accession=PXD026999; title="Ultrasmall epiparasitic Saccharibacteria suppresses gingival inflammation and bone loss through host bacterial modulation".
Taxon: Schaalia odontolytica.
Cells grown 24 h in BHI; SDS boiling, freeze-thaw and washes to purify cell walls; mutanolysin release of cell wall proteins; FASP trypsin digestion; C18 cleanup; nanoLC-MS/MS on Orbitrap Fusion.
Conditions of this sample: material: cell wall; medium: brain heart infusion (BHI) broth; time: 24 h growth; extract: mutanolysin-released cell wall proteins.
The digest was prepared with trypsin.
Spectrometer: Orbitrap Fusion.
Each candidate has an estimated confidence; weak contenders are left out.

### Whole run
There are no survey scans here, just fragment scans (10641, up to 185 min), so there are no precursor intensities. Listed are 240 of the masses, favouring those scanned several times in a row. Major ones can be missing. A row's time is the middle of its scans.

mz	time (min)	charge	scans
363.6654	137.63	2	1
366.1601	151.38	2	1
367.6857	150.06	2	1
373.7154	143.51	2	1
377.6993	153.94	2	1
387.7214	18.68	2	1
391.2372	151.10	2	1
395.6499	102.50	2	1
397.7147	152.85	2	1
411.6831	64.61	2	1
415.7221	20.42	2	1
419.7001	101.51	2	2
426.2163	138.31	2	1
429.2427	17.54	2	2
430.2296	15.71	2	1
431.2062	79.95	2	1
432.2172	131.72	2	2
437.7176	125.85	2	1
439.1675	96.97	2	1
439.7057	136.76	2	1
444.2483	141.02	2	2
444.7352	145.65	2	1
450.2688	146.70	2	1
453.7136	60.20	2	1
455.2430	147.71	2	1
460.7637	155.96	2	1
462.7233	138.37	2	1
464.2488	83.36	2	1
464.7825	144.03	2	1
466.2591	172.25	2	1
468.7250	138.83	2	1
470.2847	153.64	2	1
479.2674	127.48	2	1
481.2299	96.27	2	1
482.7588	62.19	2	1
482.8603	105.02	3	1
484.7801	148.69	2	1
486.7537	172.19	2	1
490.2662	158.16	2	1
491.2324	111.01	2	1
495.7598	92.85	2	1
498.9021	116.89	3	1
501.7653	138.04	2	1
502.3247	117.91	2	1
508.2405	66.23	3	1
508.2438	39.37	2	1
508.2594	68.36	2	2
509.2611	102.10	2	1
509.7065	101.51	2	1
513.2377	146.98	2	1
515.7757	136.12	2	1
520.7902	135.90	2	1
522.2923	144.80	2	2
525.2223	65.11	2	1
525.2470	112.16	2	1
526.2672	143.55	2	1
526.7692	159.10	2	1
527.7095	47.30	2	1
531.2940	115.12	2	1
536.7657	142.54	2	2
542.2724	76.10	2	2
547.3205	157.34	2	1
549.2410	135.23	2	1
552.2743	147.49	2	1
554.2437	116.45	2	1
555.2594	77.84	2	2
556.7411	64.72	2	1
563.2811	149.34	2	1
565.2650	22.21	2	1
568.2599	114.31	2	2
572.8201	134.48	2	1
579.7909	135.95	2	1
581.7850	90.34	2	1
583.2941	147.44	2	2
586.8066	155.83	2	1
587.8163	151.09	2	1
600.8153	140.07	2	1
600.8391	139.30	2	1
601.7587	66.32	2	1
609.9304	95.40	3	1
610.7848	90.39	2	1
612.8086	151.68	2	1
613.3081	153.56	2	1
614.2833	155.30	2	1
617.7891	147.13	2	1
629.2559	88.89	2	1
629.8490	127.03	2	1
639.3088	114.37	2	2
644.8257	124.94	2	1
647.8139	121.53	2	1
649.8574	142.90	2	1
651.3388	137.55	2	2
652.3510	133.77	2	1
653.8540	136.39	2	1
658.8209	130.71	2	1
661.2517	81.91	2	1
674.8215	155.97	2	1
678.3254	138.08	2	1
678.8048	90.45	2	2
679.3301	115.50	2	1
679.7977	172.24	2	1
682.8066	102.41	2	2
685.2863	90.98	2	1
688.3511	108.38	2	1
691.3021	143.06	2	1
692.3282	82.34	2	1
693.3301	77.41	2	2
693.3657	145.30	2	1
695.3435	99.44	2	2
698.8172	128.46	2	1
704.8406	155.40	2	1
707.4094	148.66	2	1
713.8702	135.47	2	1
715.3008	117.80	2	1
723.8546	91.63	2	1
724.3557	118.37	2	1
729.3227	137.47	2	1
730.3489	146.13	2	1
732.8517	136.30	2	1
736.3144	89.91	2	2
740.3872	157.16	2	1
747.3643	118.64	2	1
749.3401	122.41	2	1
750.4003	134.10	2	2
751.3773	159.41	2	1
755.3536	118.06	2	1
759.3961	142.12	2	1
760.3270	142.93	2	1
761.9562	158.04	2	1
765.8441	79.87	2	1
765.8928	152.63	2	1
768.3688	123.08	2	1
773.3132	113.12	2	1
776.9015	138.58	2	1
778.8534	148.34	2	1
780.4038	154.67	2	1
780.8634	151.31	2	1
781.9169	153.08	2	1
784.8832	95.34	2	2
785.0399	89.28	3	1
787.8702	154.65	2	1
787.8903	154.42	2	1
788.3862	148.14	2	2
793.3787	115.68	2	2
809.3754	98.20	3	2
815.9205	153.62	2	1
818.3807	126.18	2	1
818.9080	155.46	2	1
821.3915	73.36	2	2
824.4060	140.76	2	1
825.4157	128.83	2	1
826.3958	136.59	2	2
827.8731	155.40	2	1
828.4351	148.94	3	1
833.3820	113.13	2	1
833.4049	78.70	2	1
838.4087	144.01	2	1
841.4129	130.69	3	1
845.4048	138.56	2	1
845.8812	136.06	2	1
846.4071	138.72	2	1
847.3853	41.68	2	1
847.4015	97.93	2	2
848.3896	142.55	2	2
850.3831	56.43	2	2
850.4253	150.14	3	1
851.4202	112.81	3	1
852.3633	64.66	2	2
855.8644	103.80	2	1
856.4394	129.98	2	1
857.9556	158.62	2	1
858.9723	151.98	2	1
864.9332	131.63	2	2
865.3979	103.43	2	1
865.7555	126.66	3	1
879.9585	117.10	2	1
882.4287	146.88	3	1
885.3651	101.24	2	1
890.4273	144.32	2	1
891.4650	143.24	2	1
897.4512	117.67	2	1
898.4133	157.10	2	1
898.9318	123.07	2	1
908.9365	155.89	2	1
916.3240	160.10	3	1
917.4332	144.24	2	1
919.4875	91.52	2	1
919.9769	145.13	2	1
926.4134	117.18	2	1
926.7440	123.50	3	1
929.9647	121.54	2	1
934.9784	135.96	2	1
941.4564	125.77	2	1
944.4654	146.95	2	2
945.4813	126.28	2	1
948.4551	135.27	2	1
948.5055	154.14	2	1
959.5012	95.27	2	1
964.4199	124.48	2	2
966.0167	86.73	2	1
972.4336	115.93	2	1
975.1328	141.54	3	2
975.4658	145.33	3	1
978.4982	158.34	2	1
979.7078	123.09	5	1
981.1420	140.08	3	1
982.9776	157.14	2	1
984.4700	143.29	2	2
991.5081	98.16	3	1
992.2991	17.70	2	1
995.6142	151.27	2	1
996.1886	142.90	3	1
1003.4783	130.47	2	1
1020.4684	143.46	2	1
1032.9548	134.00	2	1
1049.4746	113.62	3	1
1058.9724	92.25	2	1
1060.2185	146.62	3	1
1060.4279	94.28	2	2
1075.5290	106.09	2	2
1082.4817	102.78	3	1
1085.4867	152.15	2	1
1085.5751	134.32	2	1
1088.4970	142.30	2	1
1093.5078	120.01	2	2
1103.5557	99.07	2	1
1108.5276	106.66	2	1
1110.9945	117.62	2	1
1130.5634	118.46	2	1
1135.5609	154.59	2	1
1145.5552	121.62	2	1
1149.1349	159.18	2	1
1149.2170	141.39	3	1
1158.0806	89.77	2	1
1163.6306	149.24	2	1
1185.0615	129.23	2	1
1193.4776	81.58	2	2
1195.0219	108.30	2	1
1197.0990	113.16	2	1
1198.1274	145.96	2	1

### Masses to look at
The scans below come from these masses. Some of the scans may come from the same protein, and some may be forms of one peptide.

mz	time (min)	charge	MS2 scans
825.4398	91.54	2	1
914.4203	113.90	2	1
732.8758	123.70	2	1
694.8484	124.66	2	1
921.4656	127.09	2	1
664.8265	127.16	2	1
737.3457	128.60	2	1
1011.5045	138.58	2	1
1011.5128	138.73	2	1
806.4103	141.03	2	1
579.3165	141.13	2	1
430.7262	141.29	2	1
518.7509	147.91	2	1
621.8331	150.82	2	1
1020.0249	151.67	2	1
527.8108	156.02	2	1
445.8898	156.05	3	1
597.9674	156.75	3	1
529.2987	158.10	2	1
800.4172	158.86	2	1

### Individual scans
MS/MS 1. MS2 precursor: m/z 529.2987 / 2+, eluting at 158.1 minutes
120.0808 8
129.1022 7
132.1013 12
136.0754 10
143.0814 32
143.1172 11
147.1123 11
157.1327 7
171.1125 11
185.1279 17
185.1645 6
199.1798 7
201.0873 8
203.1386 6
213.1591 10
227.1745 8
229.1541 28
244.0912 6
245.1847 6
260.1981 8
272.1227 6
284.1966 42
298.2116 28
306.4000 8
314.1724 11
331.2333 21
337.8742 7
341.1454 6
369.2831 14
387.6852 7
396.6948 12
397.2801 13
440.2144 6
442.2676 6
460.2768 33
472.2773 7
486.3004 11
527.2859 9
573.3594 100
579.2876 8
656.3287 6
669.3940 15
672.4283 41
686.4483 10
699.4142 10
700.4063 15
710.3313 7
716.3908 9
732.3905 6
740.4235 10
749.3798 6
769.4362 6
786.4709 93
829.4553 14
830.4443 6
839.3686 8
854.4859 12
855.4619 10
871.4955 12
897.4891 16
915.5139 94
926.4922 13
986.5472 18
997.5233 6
Ranking:
#1 AAENVLEALK (prob. 0.99)
Source protein: Metal-sulfur cluster biosynthetic enzyme (APY09_07445, A0A0V8RQS7)
What each peak is:
129.1022	y1-H2O
143.0814	b2
147.1123	y1
157.1327	int. AL-CO
185.1279	int. AL
185.1645	int. VL-CO
201.0873	int. AE
213.1591	int. VL
244.0912	int. EN
260.1981	y2
272.1227	b3
314.1724	int. LEA
331.2333	y3
442.2676	y4-H2O
460.2768	y4
573.3594	y5
672.4283	y6
710.3313	b7-NH3
786.4709	y7
915.5139	y8
986.5472	y9

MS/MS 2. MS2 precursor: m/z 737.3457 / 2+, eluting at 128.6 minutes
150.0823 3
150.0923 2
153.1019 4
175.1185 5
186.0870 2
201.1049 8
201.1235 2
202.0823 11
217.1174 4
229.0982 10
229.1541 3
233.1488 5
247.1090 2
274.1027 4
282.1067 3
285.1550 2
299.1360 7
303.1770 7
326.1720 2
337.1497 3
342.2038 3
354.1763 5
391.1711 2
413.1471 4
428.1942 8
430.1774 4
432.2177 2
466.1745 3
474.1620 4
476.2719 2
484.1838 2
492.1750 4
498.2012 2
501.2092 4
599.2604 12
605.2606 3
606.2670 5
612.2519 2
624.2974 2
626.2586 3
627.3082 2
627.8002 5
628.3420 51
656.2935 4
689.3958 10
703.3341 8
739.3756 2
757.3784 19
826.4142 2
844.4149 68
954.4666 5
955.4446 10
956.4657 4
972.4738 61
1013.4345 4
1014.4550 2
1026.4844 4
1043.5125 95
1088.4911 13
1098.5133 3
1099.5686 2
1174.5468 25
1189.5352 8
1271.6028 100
Ranking:
#1 SNPMAQSEPVEQR isolated at M+1 (prob. 0.99)
Source protein: Metal-sulfur cluster biosynthetic enzyme (APY09_07445, A0A0V8RQS7)
What each peak is:
175.1185	y1
201.1049	int. PM-CO
202.0823	b2
229.0982	int. PM
282.1067	b3-NH3
299.1360	b3
303.1770	y2
326.1720	int. EPV
413.1471	b4-NH3
428.1942	int. PMAQ
430.1774	b4
432.2177	y3
484.1838	b5-NH3
501.2092	b5
612.2519	b6-NH3
627.3082	y11-H2O++
627.8002	y11-NH3++
628.3420	y5
739.3756	y6-H2O
757.3784	y6
826.4142	y7-H2O
844.4149	y7
954.4666	y8-H2O
955.4446	y8-NH3
972.4738	y8
1026.4844	y9-NH3
1043.5125	y9
1174.5468	y10
1271.6028	y11

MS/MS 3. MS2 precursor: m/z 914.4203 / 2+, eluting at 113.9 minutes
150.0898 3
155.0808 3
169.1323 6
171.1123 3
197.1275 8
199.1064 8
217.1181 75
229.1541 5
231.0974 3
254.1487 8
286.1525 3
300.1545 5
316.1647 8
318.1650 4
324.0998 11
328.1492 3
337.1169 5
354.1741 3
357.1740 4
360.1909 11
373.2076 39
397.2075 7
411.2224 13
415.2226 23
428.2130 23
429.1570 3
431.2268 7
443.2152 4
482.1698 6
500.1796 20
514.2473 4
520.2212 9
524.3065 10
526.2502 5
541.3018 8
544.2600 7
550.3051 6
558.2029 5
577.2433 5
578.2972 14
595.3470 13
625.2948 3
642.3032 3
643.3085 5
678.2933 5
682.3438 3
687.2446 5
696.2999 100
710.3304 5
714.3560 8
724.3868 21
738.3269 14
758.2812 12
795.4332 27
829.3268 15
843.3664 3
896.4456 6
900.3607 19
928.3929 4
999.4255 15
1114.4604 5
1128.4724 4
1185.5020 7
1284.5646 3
Ranking:
#1 VWPSDEEEAAAVEPTPT (prob. 0.99)
Source protein: Uncharacterized protein (FOC40_02655, A0A857AD04)
What each peak is:
199.1064	y2-H2O
217.1181	y2
286.1525	b2
300.1545	y3-H2O
318.1650	y3
328.1492	int. EPT
397.2075	y4-H2O
415.2226	y4
429.1570	int. PSDE
526.2502	y5-H2O
544.2600	y5
558.2029	int. PSDEE
687.2446	int. PSDEEE
696.2999	b6-H2O
714.3560	y7
843.3664	b7
1114.4604	b10
1185.5020	b11
1284.5646	b12

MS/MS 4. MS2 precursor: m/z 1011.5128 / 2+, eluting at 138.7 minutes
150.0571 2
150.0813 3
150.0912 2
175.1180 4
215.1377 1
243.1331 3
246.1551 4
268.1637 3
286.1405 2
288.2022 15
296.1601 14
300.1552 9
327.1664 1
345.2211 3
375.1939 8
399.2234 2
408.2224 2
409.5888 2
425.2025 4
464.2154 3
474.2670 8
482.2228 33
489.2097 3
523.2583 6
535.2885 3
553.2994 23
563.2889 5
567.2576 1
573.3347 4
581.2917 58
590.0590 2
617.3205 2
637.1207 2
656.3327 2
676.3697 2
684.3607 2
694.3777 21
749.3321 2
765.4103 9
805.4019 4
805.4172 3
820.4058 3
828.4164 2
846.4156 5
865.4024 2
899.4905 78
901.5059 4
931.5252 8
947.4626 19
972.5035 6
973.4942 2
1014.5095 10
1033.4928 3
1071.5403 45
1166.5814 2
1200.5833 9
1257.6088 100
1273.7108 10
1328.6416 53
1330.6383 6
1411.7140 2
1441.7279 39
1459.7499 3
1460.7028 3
Ranking:
#1 (pyro)-QALEGVLAGEGDPTQVVEAR (prob. 0.99)
Source protein: Aspartyl/glutamyl-tRNA(Asn/Gln) amidotransferase subunit B (gatB, A0A0V8RQC7)
What each peak is:
175.1180	y1
215.1377	int. LE-CO
243.1331	int. LE
246.1551	y2
268.1637	a3
286.1405	int. EGV
296.1601	b3
300.1552	int. LEG
327.1664	int. PTQ
375.1939	y3
399.2234	int. LEGV
425.2025	b4
464.2154	b5-H2O
474.2670	y4
482.2228	b5
553.2994	a6
563.2889	b6-H2O
573.3347	y5
581.2917	b6
676.3697	b7-H2O
684.3607	y6-NH3
694.3777	b7
765.4103	b8
805.4019	b9-NH3
899.4905	y8
1014.5095	y9
1071.5403	y10
1200.5833	y11
1257.6088	y12
1328.6416	y13
1441.7279	y14

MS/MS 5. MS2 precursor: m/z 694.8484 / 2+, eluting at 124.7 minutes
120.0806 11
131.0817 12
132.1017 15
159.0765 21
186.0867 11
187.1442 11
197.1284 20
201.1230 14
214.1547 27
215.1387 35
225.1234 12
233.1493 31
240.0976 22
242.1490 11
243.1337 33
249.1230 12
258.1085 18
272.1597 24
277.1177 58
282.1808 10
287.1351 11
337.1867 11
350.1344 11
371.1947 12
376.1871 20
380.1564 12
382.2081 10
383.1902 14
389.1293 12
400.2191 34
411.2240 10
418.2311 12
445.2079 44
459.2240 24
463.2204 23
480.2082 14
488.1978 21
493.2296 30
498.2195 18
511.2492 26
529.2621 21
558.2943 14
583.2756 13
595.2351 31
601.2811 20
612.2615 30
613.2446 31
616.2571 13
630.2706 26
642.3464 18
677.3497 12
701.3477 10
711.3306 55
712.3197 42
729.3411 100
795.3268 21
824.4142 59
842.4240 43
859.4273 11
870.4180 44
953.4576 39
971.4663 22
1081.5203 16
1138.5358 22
Ranking:
#1 QIDGTDVIEQGTL (prob. 0.99)
Source protein: Metal-sulfur cluster biosynthetic enzyme (APY09_07445, A0A0V8RQS7)
What each peak is:
131.0817	int. GT-CO
132.1017	y1
159.0765	int. GT
186.0867	int. QG
214.1547	a2
215.1387	y2-H2O
225.1234	b2-NH3
233.1493	y2
240.0976	int. EQ-H2O
242.1490	b2
243.1337	int. IE
258.1085	int. EQ
272.1597	y3-H2O
287.1351	int. QGT
371.1947	int. IEQ
389.1293	int. DGTD
400.2191	y4-H2O
418.2311	y4
498.2195	b5-NH3
529.2621	y5-H2O
612.2615	b6-H2O
613.2446	b6-NH3
630.2706	b6
642.3464	y6-H2O
701.3477	a7
711.3306	b7-H2O
712.3197	b7-NH3
729.3411	b7
824.4142	b8-H2O
842.4240	b8
953.4576	b9-H2O
971.4663	b9
1081.5203	b10-H2O
1138.5358	b11-H2O

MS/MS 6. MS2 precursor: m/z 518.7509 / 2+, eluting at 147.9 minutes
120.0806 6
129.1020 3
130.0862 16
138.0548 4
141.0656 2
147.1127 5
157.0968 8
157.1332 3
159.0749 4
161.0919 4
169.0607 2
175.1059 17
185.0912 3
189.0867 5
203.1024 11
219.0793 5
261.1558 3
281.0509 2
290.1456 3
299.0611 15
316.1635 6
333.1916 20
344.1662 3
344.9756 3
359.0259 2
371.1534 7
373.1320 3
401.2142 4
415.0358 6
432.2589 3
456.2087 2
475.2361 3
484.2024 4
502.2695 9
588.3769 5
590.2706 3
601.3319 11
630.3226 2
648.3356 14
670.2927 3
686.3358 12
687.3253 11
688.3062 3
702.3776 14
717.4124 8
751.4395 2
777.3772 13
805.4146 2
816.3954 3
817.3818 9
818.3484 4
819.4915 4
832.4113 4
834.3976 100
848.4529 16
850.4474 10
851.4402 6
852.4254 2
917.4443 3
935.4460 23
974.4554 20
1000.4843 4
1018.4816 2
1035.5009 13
Ranking:
#1 TTGEESVWK (prob. 0.99)
Source protein: Uncharacterized protein (FOC40_02655, A0A857AD04)
What each peak is:
129.1020	y1-H2O
130.0862	y1-NH3
141.0656	int. TG-H2O
147.1127	y1
159.0749	int. TG
175.1059	a2
185.0912	b2-H2O
203.1024	b2
316.1635	y2-NH3
333.1916	y2
371.1534	b4-H2O
432.2589	y3
502.2695	y4-NH3
630.3226	y5-H2O
648.3356	y5
777.3772	y6
816.3954	y7-H2O
834.3976	y7
935.4460	y8

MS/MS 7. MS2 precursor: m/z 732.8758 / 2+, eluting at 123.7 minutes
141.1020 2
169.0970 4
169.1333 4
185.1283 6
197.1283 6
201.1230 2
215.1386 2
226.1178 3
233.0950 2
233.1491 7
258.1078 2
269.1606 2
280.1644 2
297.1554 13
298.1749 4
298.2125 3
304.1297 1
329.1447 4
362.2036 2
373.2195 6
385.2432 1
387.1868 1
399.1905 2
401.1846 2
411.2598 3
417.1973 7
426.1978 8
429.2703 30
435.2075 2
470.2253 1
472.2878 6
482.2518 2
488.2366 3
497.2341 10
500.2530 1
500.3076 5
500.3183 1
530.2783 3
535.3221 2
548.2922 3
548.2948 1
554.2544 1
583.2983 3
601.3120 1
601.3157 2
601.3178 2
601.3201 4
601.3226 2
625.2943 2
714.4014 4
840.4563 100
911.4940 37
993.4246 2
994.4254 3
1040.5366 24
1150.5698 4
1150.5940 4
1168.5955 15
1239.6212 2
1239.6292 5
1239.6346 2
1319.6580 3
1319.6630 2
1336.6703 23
Ranking:
#1 GAPAQEAPAAEVPTR (prob. 0.99)
Source protein: Metal-sulfur cluster biosynthetic enzyme (APY09_07445, A0A0V8RQS7)
What each peak is:
141.1020	int. AP-CO
169.0970	int. AP
169.1333	int. VP-CO
197.1283	int. VP
226.1178	b3
258.1078	int. QE
269.1606	a4
280.1644	int. VPT-H2O
297.1554	b4
298.1749	int. VPT
329.1447	int. AQE
373.2195	y3
426.1978	int. PAQE
472.2878	y4
497.2341	int. PAQEA
554.2544	b6
625.2943	b7
840.4563	y8
911.4940	y9
1040.5366	y10
1150.5940	y11-H2O
1168.5955	y11
1239.6346	y12
1319.6580	y13-NH3

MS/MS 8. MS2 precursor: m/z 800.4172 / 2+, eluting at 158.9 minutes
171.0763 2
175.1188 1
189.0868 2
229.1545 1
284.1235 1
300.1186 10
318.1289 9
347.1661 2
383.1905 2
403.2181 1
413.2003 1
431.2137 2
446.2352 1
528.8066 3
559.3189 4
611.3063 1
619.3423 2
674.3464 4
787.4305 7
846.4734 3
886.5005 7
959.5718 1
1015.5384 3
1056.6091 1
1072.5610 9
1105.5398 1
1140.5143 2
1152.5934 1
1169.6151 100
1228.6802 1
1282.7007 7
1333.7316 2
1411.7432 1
Ranking:
#1 TSELPGEVIDLVGDR (prob. 0.99)
Source protein: Uncharacterized protein (FOC40_02655, A0A857AD04)
What each peak is:
171.0763	b2-H2O
175.1188	y1
189.0868	b2
284.1235	int. PGE
300.1186	b3-H2O
318.1289	b3
347.1661	y3
383.1905	int. PGEV
403.2181	a4
413.2003	b4-H2O
431.2137	b4
446.2352	y4
559.3189	y5
611.3063	int. PGEVID
674.3464	y6
787.4305	y7
886.5005	y8
1015.5384	y9
1072.5610	y10
1152.5934	y11-NH3
1169.6151	y11
1282.7007	y12
1411.7432	y13

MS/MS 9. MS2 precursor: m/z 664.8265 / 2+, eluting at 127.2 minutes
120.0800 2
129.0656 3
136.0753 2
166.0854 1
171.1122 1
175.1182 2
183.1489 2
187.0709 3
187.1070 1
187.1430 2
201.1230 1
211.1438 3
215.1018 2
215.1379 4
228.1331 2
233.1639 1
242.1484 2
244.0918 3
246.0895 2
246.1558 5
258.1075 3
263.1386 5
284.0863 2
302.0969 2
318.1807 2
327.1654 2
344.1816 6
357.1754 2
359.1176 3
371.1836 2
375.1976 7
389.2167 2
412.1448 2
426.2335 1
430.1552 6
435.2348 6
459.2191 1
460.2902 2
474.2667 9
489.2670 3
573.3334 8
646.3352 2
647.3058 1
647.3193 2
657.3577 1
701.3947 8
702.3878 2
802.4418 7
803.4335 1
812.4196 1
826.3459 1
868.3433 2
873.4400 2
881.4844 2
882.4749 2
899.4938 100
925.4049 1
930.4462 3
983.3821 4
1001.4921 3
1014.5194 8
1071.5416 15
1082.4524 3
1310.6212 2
Compared with scan 4, the neutral mass is about 693.37 Da lighter. The peaks in common include that scan's y1, y2, y3, y4, y5, y8, y9 and y10.
Ranking:
#1 AGEGDPTQVVEAR (prob. 0.99)
Source protein: Aspartyl/glutamyl-tRNA(Asn/Gln) amidotransferase subunit B (gatB, A0A0V8RQC7)
What each peak is:
129.0656	b2
175.1182	y1
187.0709	int. GE
228.1331	int. QV
244.0918	int. GEG
246.1558	y2
258.1075	b3
284.0863	int. EGD-H2O
302.0969	int. EGD
327.1654	int. PTQ
359.1176	int. GEGD
375.1976	y3
412.1448	b5-H2O
426.2335	int. PTQV
430.1552	b5
474.2667	y4
573.3334	y5
701.3947	y6
802.4418	y7
881.4844	y8-H2O
899.4938	y8
1014.5194	y9
1071.5416	y10

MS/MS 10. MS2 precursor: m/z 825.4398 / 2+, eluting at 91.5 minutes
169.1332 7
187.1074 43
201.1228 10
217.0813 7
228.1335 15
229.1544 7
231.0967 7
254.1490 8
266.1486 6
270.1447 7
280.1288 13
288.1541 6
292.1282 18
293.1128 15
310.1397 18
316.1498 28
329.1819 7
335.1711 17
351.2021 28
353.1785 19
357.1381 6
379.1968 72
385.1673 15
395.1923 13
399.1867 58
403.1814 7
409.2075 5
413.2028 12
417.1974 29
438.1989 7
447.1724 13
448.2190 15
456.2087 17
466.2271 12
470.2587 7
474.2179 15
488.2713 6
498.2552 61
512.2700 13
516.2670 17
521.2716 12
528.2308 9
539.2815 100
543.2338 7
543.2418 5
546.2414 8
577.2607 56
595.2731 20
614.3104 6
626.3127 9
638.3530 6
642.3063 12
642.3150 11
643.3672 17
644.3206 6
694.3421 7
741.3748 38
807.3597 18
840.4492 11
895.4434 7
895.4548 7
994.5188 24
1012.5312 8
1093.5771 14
Ranking:
#1 VATVPAGSTEVVPGPTPA (prob. 0.60)
Source protein: Uncharacterized protein (FOC40_02655, A0A857AD04), if the peptide is right
What each peak is:
187.1074	y2
254.1490	b3-H2O
270.1447	y3-H2O
288.1541	y3
351.2021	int. VPGP
353.1785	int. PGPT
417.1974	int. STEV
521.2716	y6-H2O
539.2815	y6
543.2418	int. PAGSTE
638.3530	y7
895.4548	b10-H2O
994.5188	b11-H2O
1012.5312	b11
1093.5771	b12-H2O

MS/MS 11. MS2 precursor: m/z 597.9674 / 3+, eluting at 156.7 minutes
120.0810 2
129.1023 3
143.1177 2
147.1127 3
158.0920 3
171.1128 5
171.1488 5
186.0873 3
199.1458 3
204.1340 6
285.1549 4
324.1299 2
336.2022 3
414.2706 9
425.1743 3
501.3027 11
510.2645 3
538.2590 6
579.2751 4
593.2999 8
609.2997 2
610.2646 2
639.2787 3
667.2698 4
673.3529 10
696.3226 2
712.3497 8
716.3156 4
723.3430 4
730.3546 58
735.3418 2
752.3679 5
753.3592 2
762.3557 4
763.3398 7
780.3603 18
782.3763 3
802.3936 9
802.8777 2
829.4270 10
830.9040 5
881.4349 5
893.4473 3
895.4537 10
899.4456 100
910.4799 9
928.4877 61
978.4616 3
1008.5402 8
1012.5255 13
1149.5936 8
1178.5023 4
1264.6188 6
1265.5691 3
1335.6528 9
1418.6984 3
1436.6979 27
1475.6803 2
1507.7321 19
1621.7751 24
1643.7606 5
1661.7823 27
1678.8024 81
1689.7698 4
Ranking:
#1 IGNATADHLPEGDSPLGK (prob. 0.99)
Source protein: Uncharacterized protein (FOC40_02655, A0A857AD04)
What each peak is:
129.1023	y1-H2O
143.1177	a2
147.1127	y1
158.0920	int. NA-CO
171.1128	b2
186.0873	int. NA
204.1340	y2
285.1549	b3
324.1299	int. ADH
414.2706	y4
425.1743	int. TADH
501.3027	y5
510.2645	b6-H2O
673.3529	y7
752.3679	a8
762.3557	b8-H2O
763.3398	b8-NH3
780.3603	b8
802.3936	y8
802.8777	y16-NH3++
830.9040	y17-H2O++
881.4349	y9-H2O
893.4473	b9
899.4456	y9
1012.5255	y10
1149.5936	y11
1264.6188	y12
1335.6528	y13
1418.6984	y14-H2O
1436.6979	y14
1475.6803	b15
1507.7321	y15
1621.7751	y16
1661.7823	y17-NH3
1678.8024	y17

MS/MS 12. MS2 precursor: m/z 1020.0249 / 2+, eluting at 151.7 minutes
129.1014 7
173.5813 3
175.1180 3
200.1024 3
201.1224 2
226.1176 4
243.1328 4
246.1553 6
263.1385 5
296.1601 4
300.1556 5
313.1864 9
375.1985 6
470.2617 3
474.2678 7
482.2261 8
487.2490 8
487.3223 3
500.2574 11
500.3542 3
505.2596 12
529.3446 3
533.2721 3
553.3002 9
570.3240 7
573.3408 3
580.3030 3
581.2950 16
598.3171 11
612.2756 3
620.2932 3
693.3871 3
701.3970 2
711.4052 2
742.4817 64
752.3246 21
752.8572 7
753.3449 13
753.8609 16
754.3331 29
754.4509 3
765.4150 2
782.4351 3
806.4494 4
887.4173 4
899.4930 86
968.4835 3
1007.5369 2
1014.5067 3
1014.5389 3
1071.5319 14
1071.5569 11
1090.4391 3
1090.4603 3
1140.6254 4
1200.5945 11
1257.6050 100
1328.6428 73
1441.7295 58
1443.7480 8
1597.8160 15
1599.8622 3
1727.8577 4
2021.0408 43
Against scan 4, the neutral mass is about 17.02 Da heavier. Recurring here: scan 4's y5, y8, y9, y10, y11, y12, y13 and y14. Shifted by that mass: that scan's b3 to 313.1864, b6 to 598.3171, b7 to 711.4052, b8 to 782.4351.
Ranking:
#1 QALEGVLAGEGDPTQVVEAR (prob. 0.99)
Source protein: Aspartyl/glutamyl-tRNA(Asn/Gln) amidotransferase subunit B (gatB, A0A0V8RQC7)
What each peak is:
175.1180	y1
200.1024	b2
243.1328	int. LE
246.1553	y2
296.1601	b3-NH3
300.1556	int. LEG
313.1864	b3
375.1985	y3
474.2678	y4
482.2261	b5-NH3
570.3240	a6
573.3408	y5
580.3030	b6-H2O
581.2950	b6-NH3
598.3171	b6
620.2932	y12-H2O++
693.3871	b7-H2O
701.3970	y6
711.4052	b7
765.4150	b8-NH3
782.4351	b8
899.4930	y8
1014.5067	y9
1071.5319	y10
1200.5945	y11
1257.6050	y12
1328.6428	y13
1441.7295	y14
1597.8160	y16

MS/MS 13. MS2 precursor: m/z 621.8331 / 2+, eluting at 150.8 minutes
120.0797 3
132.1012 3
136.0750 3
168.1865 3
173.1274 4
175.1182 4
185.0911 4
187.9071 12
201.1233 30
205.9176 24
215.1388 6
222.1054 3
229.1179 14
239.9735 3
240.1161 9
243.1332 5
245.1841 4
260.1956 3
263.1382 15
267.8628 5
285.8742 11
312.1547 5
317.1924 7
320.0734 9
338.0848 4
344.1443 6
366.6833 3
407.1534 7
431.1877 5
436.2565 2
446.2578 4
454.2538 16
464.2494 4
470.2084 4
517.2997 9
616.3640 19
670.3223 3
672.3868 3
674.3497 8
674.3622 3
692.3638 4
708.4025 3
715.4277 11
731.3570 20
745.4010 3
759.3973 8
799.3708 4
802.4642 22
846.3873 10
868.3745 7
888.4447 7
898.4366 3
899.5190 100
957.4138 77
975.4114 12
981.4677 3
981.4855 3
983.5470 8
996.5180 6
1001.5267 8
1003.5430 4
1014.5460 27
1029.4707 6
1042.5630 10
Ranking:
#1 DLDPSVVAGELK (prob. 0.99)
Source protein: Uncharacterized protein (FOC40_02655, A0A857AD04)
What each peak is:
201.1233	a2
229.1179	b2
260.1956	y2
344.1443	b3
446.2578	y4
517.2997	y5
616.3640	y6
715.4277	y7
802.4642	y8
899.5190	y9
1014.5460	y10

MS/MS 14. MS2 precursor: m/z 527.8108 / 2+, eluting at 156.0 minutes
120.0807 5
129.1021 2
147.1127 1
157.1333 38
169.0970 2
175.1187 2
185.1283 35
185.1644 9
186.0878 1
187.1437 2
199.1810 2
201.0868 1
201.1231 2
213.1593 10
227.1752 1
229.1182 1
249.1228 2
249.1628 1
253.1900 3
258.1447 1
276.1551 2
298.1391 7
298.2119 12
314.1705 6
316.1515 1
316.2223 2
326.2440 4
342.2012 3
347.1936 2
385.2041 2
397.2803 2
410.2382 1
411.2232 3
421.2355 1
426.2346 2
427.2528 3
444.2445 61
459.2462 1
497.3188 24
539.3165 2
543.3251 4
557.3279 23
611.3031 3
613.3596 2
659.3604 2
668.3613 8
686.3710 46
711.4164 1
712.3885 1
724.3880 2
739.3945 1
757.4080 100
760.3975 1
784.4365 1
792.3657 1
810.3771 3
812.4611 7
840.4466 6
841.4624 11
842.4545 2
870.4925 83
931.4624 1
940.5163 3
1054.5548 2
Ranking:
#1 ALLAELPAEK (prob. 0.99)
Source protein: Uncharacterized protein (FOC40_02655, A0A857AD04)
What each peak is:
129.1021	y1-H2O
147.1127	y1
157.1333	a2
169.0970	int. PA
185.1283	b2
199.1810	int. LL-CO
201.0868	int. AE
227.1752	int. LL
258.1447	y2-H2O
276.1551	y2
298.1391	int. PAE
298.2119	b3
314.1705	int. LAE
347.1936	y3
411.2232	int. AELP
426.2346	y4-H2O
427.2528	int. LLAE
444.2445	y4
539.3165	y5-H2O
557.3279	y5
668.3613	y6-H2O
686.3710	y6
739.3945	y7-H2O
757.4080	y7
870.4925	y8

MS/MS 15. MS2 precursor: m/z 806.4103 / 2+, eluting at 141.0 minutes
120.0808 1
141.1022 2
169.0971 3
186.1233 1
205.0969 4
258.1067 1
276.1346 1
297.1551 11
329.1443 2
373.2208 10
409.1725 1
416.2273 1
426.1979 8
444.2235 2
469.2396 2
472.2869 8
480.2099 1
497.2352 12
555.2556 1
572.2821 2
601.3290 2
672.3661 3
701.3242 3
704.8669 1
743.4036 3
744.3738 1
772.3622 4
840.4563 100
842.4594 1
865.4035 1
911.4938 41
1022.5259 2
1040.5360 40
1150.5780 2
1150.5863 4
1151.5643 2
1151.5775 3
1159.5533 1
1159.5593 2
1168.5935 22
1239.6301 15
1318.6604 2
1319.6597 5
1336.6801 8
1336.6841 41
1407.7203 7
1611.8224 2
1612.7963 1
Relative to scan 7, this peptide measures about 147.07 Da heavier. Recurring here: that scan's y3, y4, y8, y9, y10, y11 and y12. Shifted by that mass: scan 7's b4 to 444.2235 (b5 here), b6 to 701.3242 (b7 here), b7 to 772.3622 (b8 here).
Ranking:
#1 FGAPAQEAPAAEVPTR (prob. 0.99)
Source protein: Metal-sulfur cluster biosynthetic enzyme (APY09_07445, A0A0V8RQS7)
What each peak is:
120.0808	imm(F)
141.1022	int. AP-CO
169.0971	int. AP
205.0969	b2
258.1067	int. QE
276.1346	b3
297.1551	int. PAQ
329.1443	int. AQE
373.2208	y3
416.2273	a5
426.1979	int. PAQE
444.2235	b5
472.2869	y4
497.2352	int. PAQEA
555.2556	b6-NH3
572.2821	b6
601.3290	y5
672.3661	y6
701.3242	b7
743.4036	y7
772.3622	b8
840.4563	y8
911.4938	y9
1022.5259	y10-H2O
1040.5360	y10
1150.5863	y11-H2O
1151.5643	y11-NH3
1168.5935	y11
1239.6301	y12
1319.6597	y13-NH3
1336.6841	y13
1407.7203	y14

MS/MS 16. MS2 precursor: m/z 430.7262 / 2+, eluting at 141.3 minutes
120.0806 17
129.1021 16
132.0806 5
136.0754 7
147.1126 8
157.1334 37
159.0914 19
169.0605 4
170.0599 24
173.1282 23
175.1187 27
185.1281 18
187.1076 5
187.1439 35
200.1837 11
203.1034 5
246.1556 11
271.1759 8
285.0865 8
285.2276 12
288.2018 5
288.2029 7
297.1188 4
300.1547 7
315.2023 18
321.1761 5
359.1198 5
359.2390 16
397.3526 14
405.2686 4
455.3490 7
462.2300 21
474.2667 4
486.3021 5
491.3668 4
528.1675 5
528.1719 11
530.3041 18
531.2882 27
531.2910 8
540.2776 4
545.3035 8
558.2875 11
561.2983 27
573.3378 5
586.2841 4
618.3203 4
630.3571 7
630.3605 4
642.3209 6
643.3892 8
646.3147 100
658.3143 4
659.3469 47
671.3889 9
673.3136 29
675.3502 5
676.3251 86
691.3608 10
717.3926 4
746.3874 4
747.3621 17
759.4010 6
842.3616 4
Ranking:
#1 ALDVSEAR (prob. 0.95)
Source protein: Aspartyl/glutamyl-tRNA(Asn/Gln) amidotransferase subunit B (gatB, A0A0V8RQC7)
What each peak is:
157.1334	a2
175.1187	y1
185.1281	b2
246.1556	y2
300.1547	b3
462.2300	y4
561.2983	y5
658.3143	y6-H2O
676.3251	y6

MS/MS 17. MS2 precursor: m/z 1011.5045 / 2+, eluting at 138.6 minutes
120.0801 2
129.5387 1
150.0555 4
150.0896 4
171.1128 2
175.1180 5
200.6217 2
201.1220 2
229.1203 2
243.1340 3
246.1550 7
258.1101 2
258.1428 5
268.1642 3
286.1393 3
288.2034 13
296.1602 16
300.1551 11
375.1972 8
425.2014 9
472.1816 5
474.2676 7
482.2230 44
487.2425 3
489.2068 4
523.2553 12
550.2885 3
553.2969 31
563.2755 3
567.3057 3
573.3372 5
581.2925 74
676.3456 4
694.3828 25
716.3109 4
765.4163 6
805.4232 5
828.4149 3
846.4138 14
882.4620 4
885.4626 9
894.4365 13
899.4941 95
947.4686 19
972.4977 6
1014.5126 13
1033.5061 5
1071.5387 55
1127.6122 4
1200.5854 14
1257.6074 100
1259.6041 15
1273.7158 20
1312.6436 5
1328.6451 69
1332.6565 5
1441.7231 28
Same precursor as scan 4 and at about the same time. Recurring here: that scan's y5, y8, y9, y10, y11, y12, y13 and y14.
Ranking:
#1 (pyro)-QALEGVLAGEGDPTQVVEAR (prob. 0.90)
Source protein: Aspartyl/glutamyl-tRNA(Asn/Gln) amidotransferase subunit B (gatB, A0A0V8RQC7)
What each peak is:
175.1180	y1
201.1220	int. VE-CO
229.1203	int. VE
243.1340	int. LE
246.1550	y2
258.1101	int. AGE
268.1642	a3
286.1393	int. EGV
296.1602	b3
300.1551	int. LEG
375.1972	y3
425.2014	b4
474.2676	y4
482.2230	b5
553.2969	a6
563.2755	b6-H2O
573.3372	y5
581.2925	b6
694.3828	b7
765.4163	b8
882.4620	y8-NH3
899.4941	y8
947.4686	y19-NH3++
1014.5126	y9
1071.5387	y10
1200.5854	y11
1257.6074	y12
1328.6451	y13
1441.7231	y14

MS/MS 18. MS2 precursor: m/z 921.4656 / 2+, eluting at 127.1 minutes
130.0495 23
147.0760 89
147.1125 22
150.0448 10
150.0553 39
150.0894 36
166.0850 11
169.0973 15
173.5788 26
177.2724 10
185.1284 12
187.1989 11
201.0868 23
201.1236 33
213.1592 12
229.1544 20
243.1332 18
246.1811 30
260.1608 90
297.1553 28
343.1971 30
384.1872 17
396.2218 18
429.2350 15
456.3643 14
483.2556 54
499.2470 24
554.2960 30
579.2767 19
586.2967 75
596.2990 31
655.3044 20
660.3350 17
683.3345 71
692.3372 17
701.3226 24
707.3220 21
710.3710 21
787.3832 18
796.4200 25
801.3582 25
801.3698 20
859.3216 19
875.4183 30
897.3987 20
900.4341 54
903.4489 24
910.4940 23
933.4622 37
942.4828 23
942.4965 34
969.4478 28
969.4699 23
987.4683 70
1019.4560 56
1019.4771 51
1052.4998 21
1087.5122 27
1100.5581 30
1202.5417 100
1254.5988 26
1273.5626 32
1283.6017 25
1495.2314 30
Ranking:
#1 EVSLDEAGVSPAQVAELQ (prob. 0.85)
Source protein: Aspartyl/glutamyl-tRNA(Asn/Gln) amidotransferase subunit B (gatB, A0A0V8RQC7)
What each peak is:
130.0495	y1-NH3
147.0760	y1
201.1236	a2
243.1332	y2-NH3
260.1608	y2
297.1553	int. PAQ
384.1872	int. SPAQ
396.2218	int. PAQV
429.2350	b4
596.2990	int. PAQVAE
655.3044	b6-H2O
801.3582	b8
900.4341	b9
942.4828	y9
969.4478	b10-H2O
987.4683	b10
1283.6017	b13

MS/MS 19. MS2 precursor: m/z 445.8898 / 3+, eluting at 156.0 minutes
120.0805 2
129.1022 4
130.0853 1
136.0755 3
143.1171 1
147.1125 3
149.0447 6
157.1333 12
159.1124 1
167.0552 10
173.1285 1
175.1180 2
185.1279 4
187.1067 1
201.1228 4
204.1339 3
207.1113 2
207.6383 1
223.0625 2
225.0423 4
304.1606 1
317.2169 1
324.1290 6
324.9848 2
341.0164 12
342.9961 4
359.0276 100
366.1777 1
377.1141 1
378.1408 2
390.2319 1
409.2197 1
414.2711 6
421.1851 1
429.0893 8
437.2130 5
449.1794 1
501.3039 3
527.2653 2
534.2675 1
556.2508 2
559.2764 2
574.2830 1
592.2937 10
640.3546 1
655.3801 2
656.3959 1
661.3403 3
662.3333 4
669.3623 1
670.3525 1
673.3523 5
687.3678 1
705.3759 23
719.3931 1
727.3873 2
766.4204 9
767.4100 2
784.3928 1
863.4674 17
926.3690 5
Against scan 11, this peptide measures about 456.23 Da lighter. Recurring here: scan 11's y1, y2, y4, y5 and y7. Shifted by that mass: that scan's b8 to 324.1290 (b3 here), b9 to 437.2130 (b4 here).
Ranking:
#1 ADHLPEGDSPLGK (prob. 0.90)
Source protein: Uncharacterized protein (FOC40_02655, A0A857AD04)
What each peak is:
129.1022	y1-H2O
130.0853	y1-NH3
147.1125	y1
159.1124	y3++
187.1067	y2-NH3
204.1339	y2
207.6383	y4++
317.2169	y3
324.1290	b3
409.2197	a4
414.2711	y4
437.2130	b4
501.3039	y5
534.2675	b5
673.3523	y7
784.3928	y8-H2O

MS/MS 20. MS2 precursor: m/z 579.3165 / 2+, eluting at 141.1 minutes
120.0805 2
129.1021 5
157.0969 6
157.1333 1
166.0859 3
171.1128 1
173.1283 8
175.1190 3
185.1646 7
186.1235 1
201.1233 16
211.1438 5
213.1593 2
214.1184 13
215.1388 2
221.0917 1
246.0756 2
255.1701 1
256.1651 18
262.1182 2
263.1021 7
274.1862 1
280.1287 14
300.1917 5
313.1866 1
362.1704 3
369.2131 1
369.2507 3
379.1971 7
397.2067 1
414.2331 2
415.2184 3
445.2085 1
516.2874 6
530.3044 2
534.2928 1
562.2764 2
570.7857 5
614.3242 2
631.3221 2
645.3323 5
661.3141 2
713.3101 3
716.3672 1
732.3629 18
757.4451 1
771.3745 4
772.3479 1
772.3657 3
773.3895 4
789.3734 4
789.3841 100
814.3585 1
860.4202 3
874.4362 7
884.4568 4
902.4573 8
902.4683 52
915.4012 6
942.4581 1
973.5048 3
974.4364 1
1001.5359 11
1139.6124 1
Ranking:
#1 GVVIGSENQVR (prob. 0.99)
Source protein: Metal-sulfur cluster biosynthetic enzyme (APY09_07445, A0A0V8RQS7)
What each peak is:
129.1021	a2
157.0969	b2
171.1128	int. IG
175.1190	y1
185.1646	int. VI-CO
213.1593	int. VI
256.1651	b3
274.1862	y2
369.2507	b4
516.2874	y4
645.3323	y5
732.3629	y6
771.3745	y7-H2O
789.3841	y7
902.4683	y8
1001.5359	y9

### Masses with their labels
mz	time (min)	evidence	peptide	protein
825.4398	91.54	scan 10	VATVPAGSTEVVPGPTPA (uncertain)	Uncharacterized protein (A0A857AD04), if the peptide is right
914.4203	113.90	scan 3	VWPSDEEEAAAVEPTPT	Uncharacterized protein (A0A857AD04)
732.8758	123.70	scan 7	GAPAQEAPAAEVPTR	Metal-sulfur cluster biosynthetic enzyme (A0A0V8RQS7)
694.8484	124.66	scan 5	QIDGTDVIEQGTL	Metal-sulfur cluster biosynthetic enzyme (A0A0V8RQS7)
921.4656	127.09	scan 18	EVSLDEAGVSPAQVAELQ	gatB
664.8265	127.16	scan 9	AGEGDPTQVVEAR	gatB
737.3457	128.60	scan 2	SNPMAQSEPVEQR isolated at M+1	Metal-sulfur cluster biosynthetic enzyme (A0A0V8RQS7)
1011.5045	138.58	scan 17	(pyro)-QALEGVLAGEGDPTQVVEAR	gatB
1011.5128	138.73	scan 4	(pyro)-QALEGVLAGEGDPTQVVEAR	gatB
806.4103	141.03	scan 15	FGAPAQEAPAAEVPTR	Metal-sulfur cluster biosynthetic enzyme (A0A0V8RQS7)
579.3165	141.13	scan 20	GVVIGSENQVR	Metal-sulfur cluster biosynthetic enzyme (A0A0V8RQS7)
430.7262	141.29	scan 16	ALDVSEAR	gatB
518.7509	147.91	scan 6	TTGEESVWK	Uncharacterized protein (A0A857AD04)
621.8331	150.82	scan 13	DLDPSVVAGELK	Uncharacterized protein (A0A857AD04)
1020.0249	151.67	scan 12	QALEGVLAGEGDPTQVVEAR	gatB
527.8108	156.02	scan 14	ALLAELPAEK	Uncharacterized protein (A0A857AD04)
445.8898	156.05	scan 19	ADHLPEGDSPLGK	Uncharacterized protein (A0A857AD04)
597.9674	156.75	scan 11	IGNATADHLPEGDSPLGK	Uncharacterized protein (A0A857AD04)
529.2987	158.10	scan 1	AAENVLEALK	Metal-sulfur cluster biosynthetic enzyme (A0A0V8RQS7)
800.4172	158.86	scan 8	TSELPGEVIDLVGDR	Uncharacterized protein (A0A857AD04)

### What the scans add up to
- Scans 1, 2, 5, 7, 15 and 20: 6 peptides of Metal-sulfur cluster biosynthetic enzyme (APY09_07445, A0A0V8RQS7). These scans cover residues 2-53 and 72-82 of its 143 residues.
- Scans 3, 6, 8, 11, 13, 14 and 19: 7 peptides of Uncharacterized protein (FOC40_02655, A0A857AD04). These scans cover residues 16-27, 89-123, 158-167, 219-233 and 257-265 of its 401 residues. Scan 10 may belong here too.
- Scans 4, 9, 12, 16, 17 and 18: 4 peptides of Aspartyl/glutamyl-tRNA(Asn/Gln) amidotransferase subunit B (gatB, A0A0V8RQC7). These scans cover residues 201-208, 380-397 and 412-431 of its 498 residues.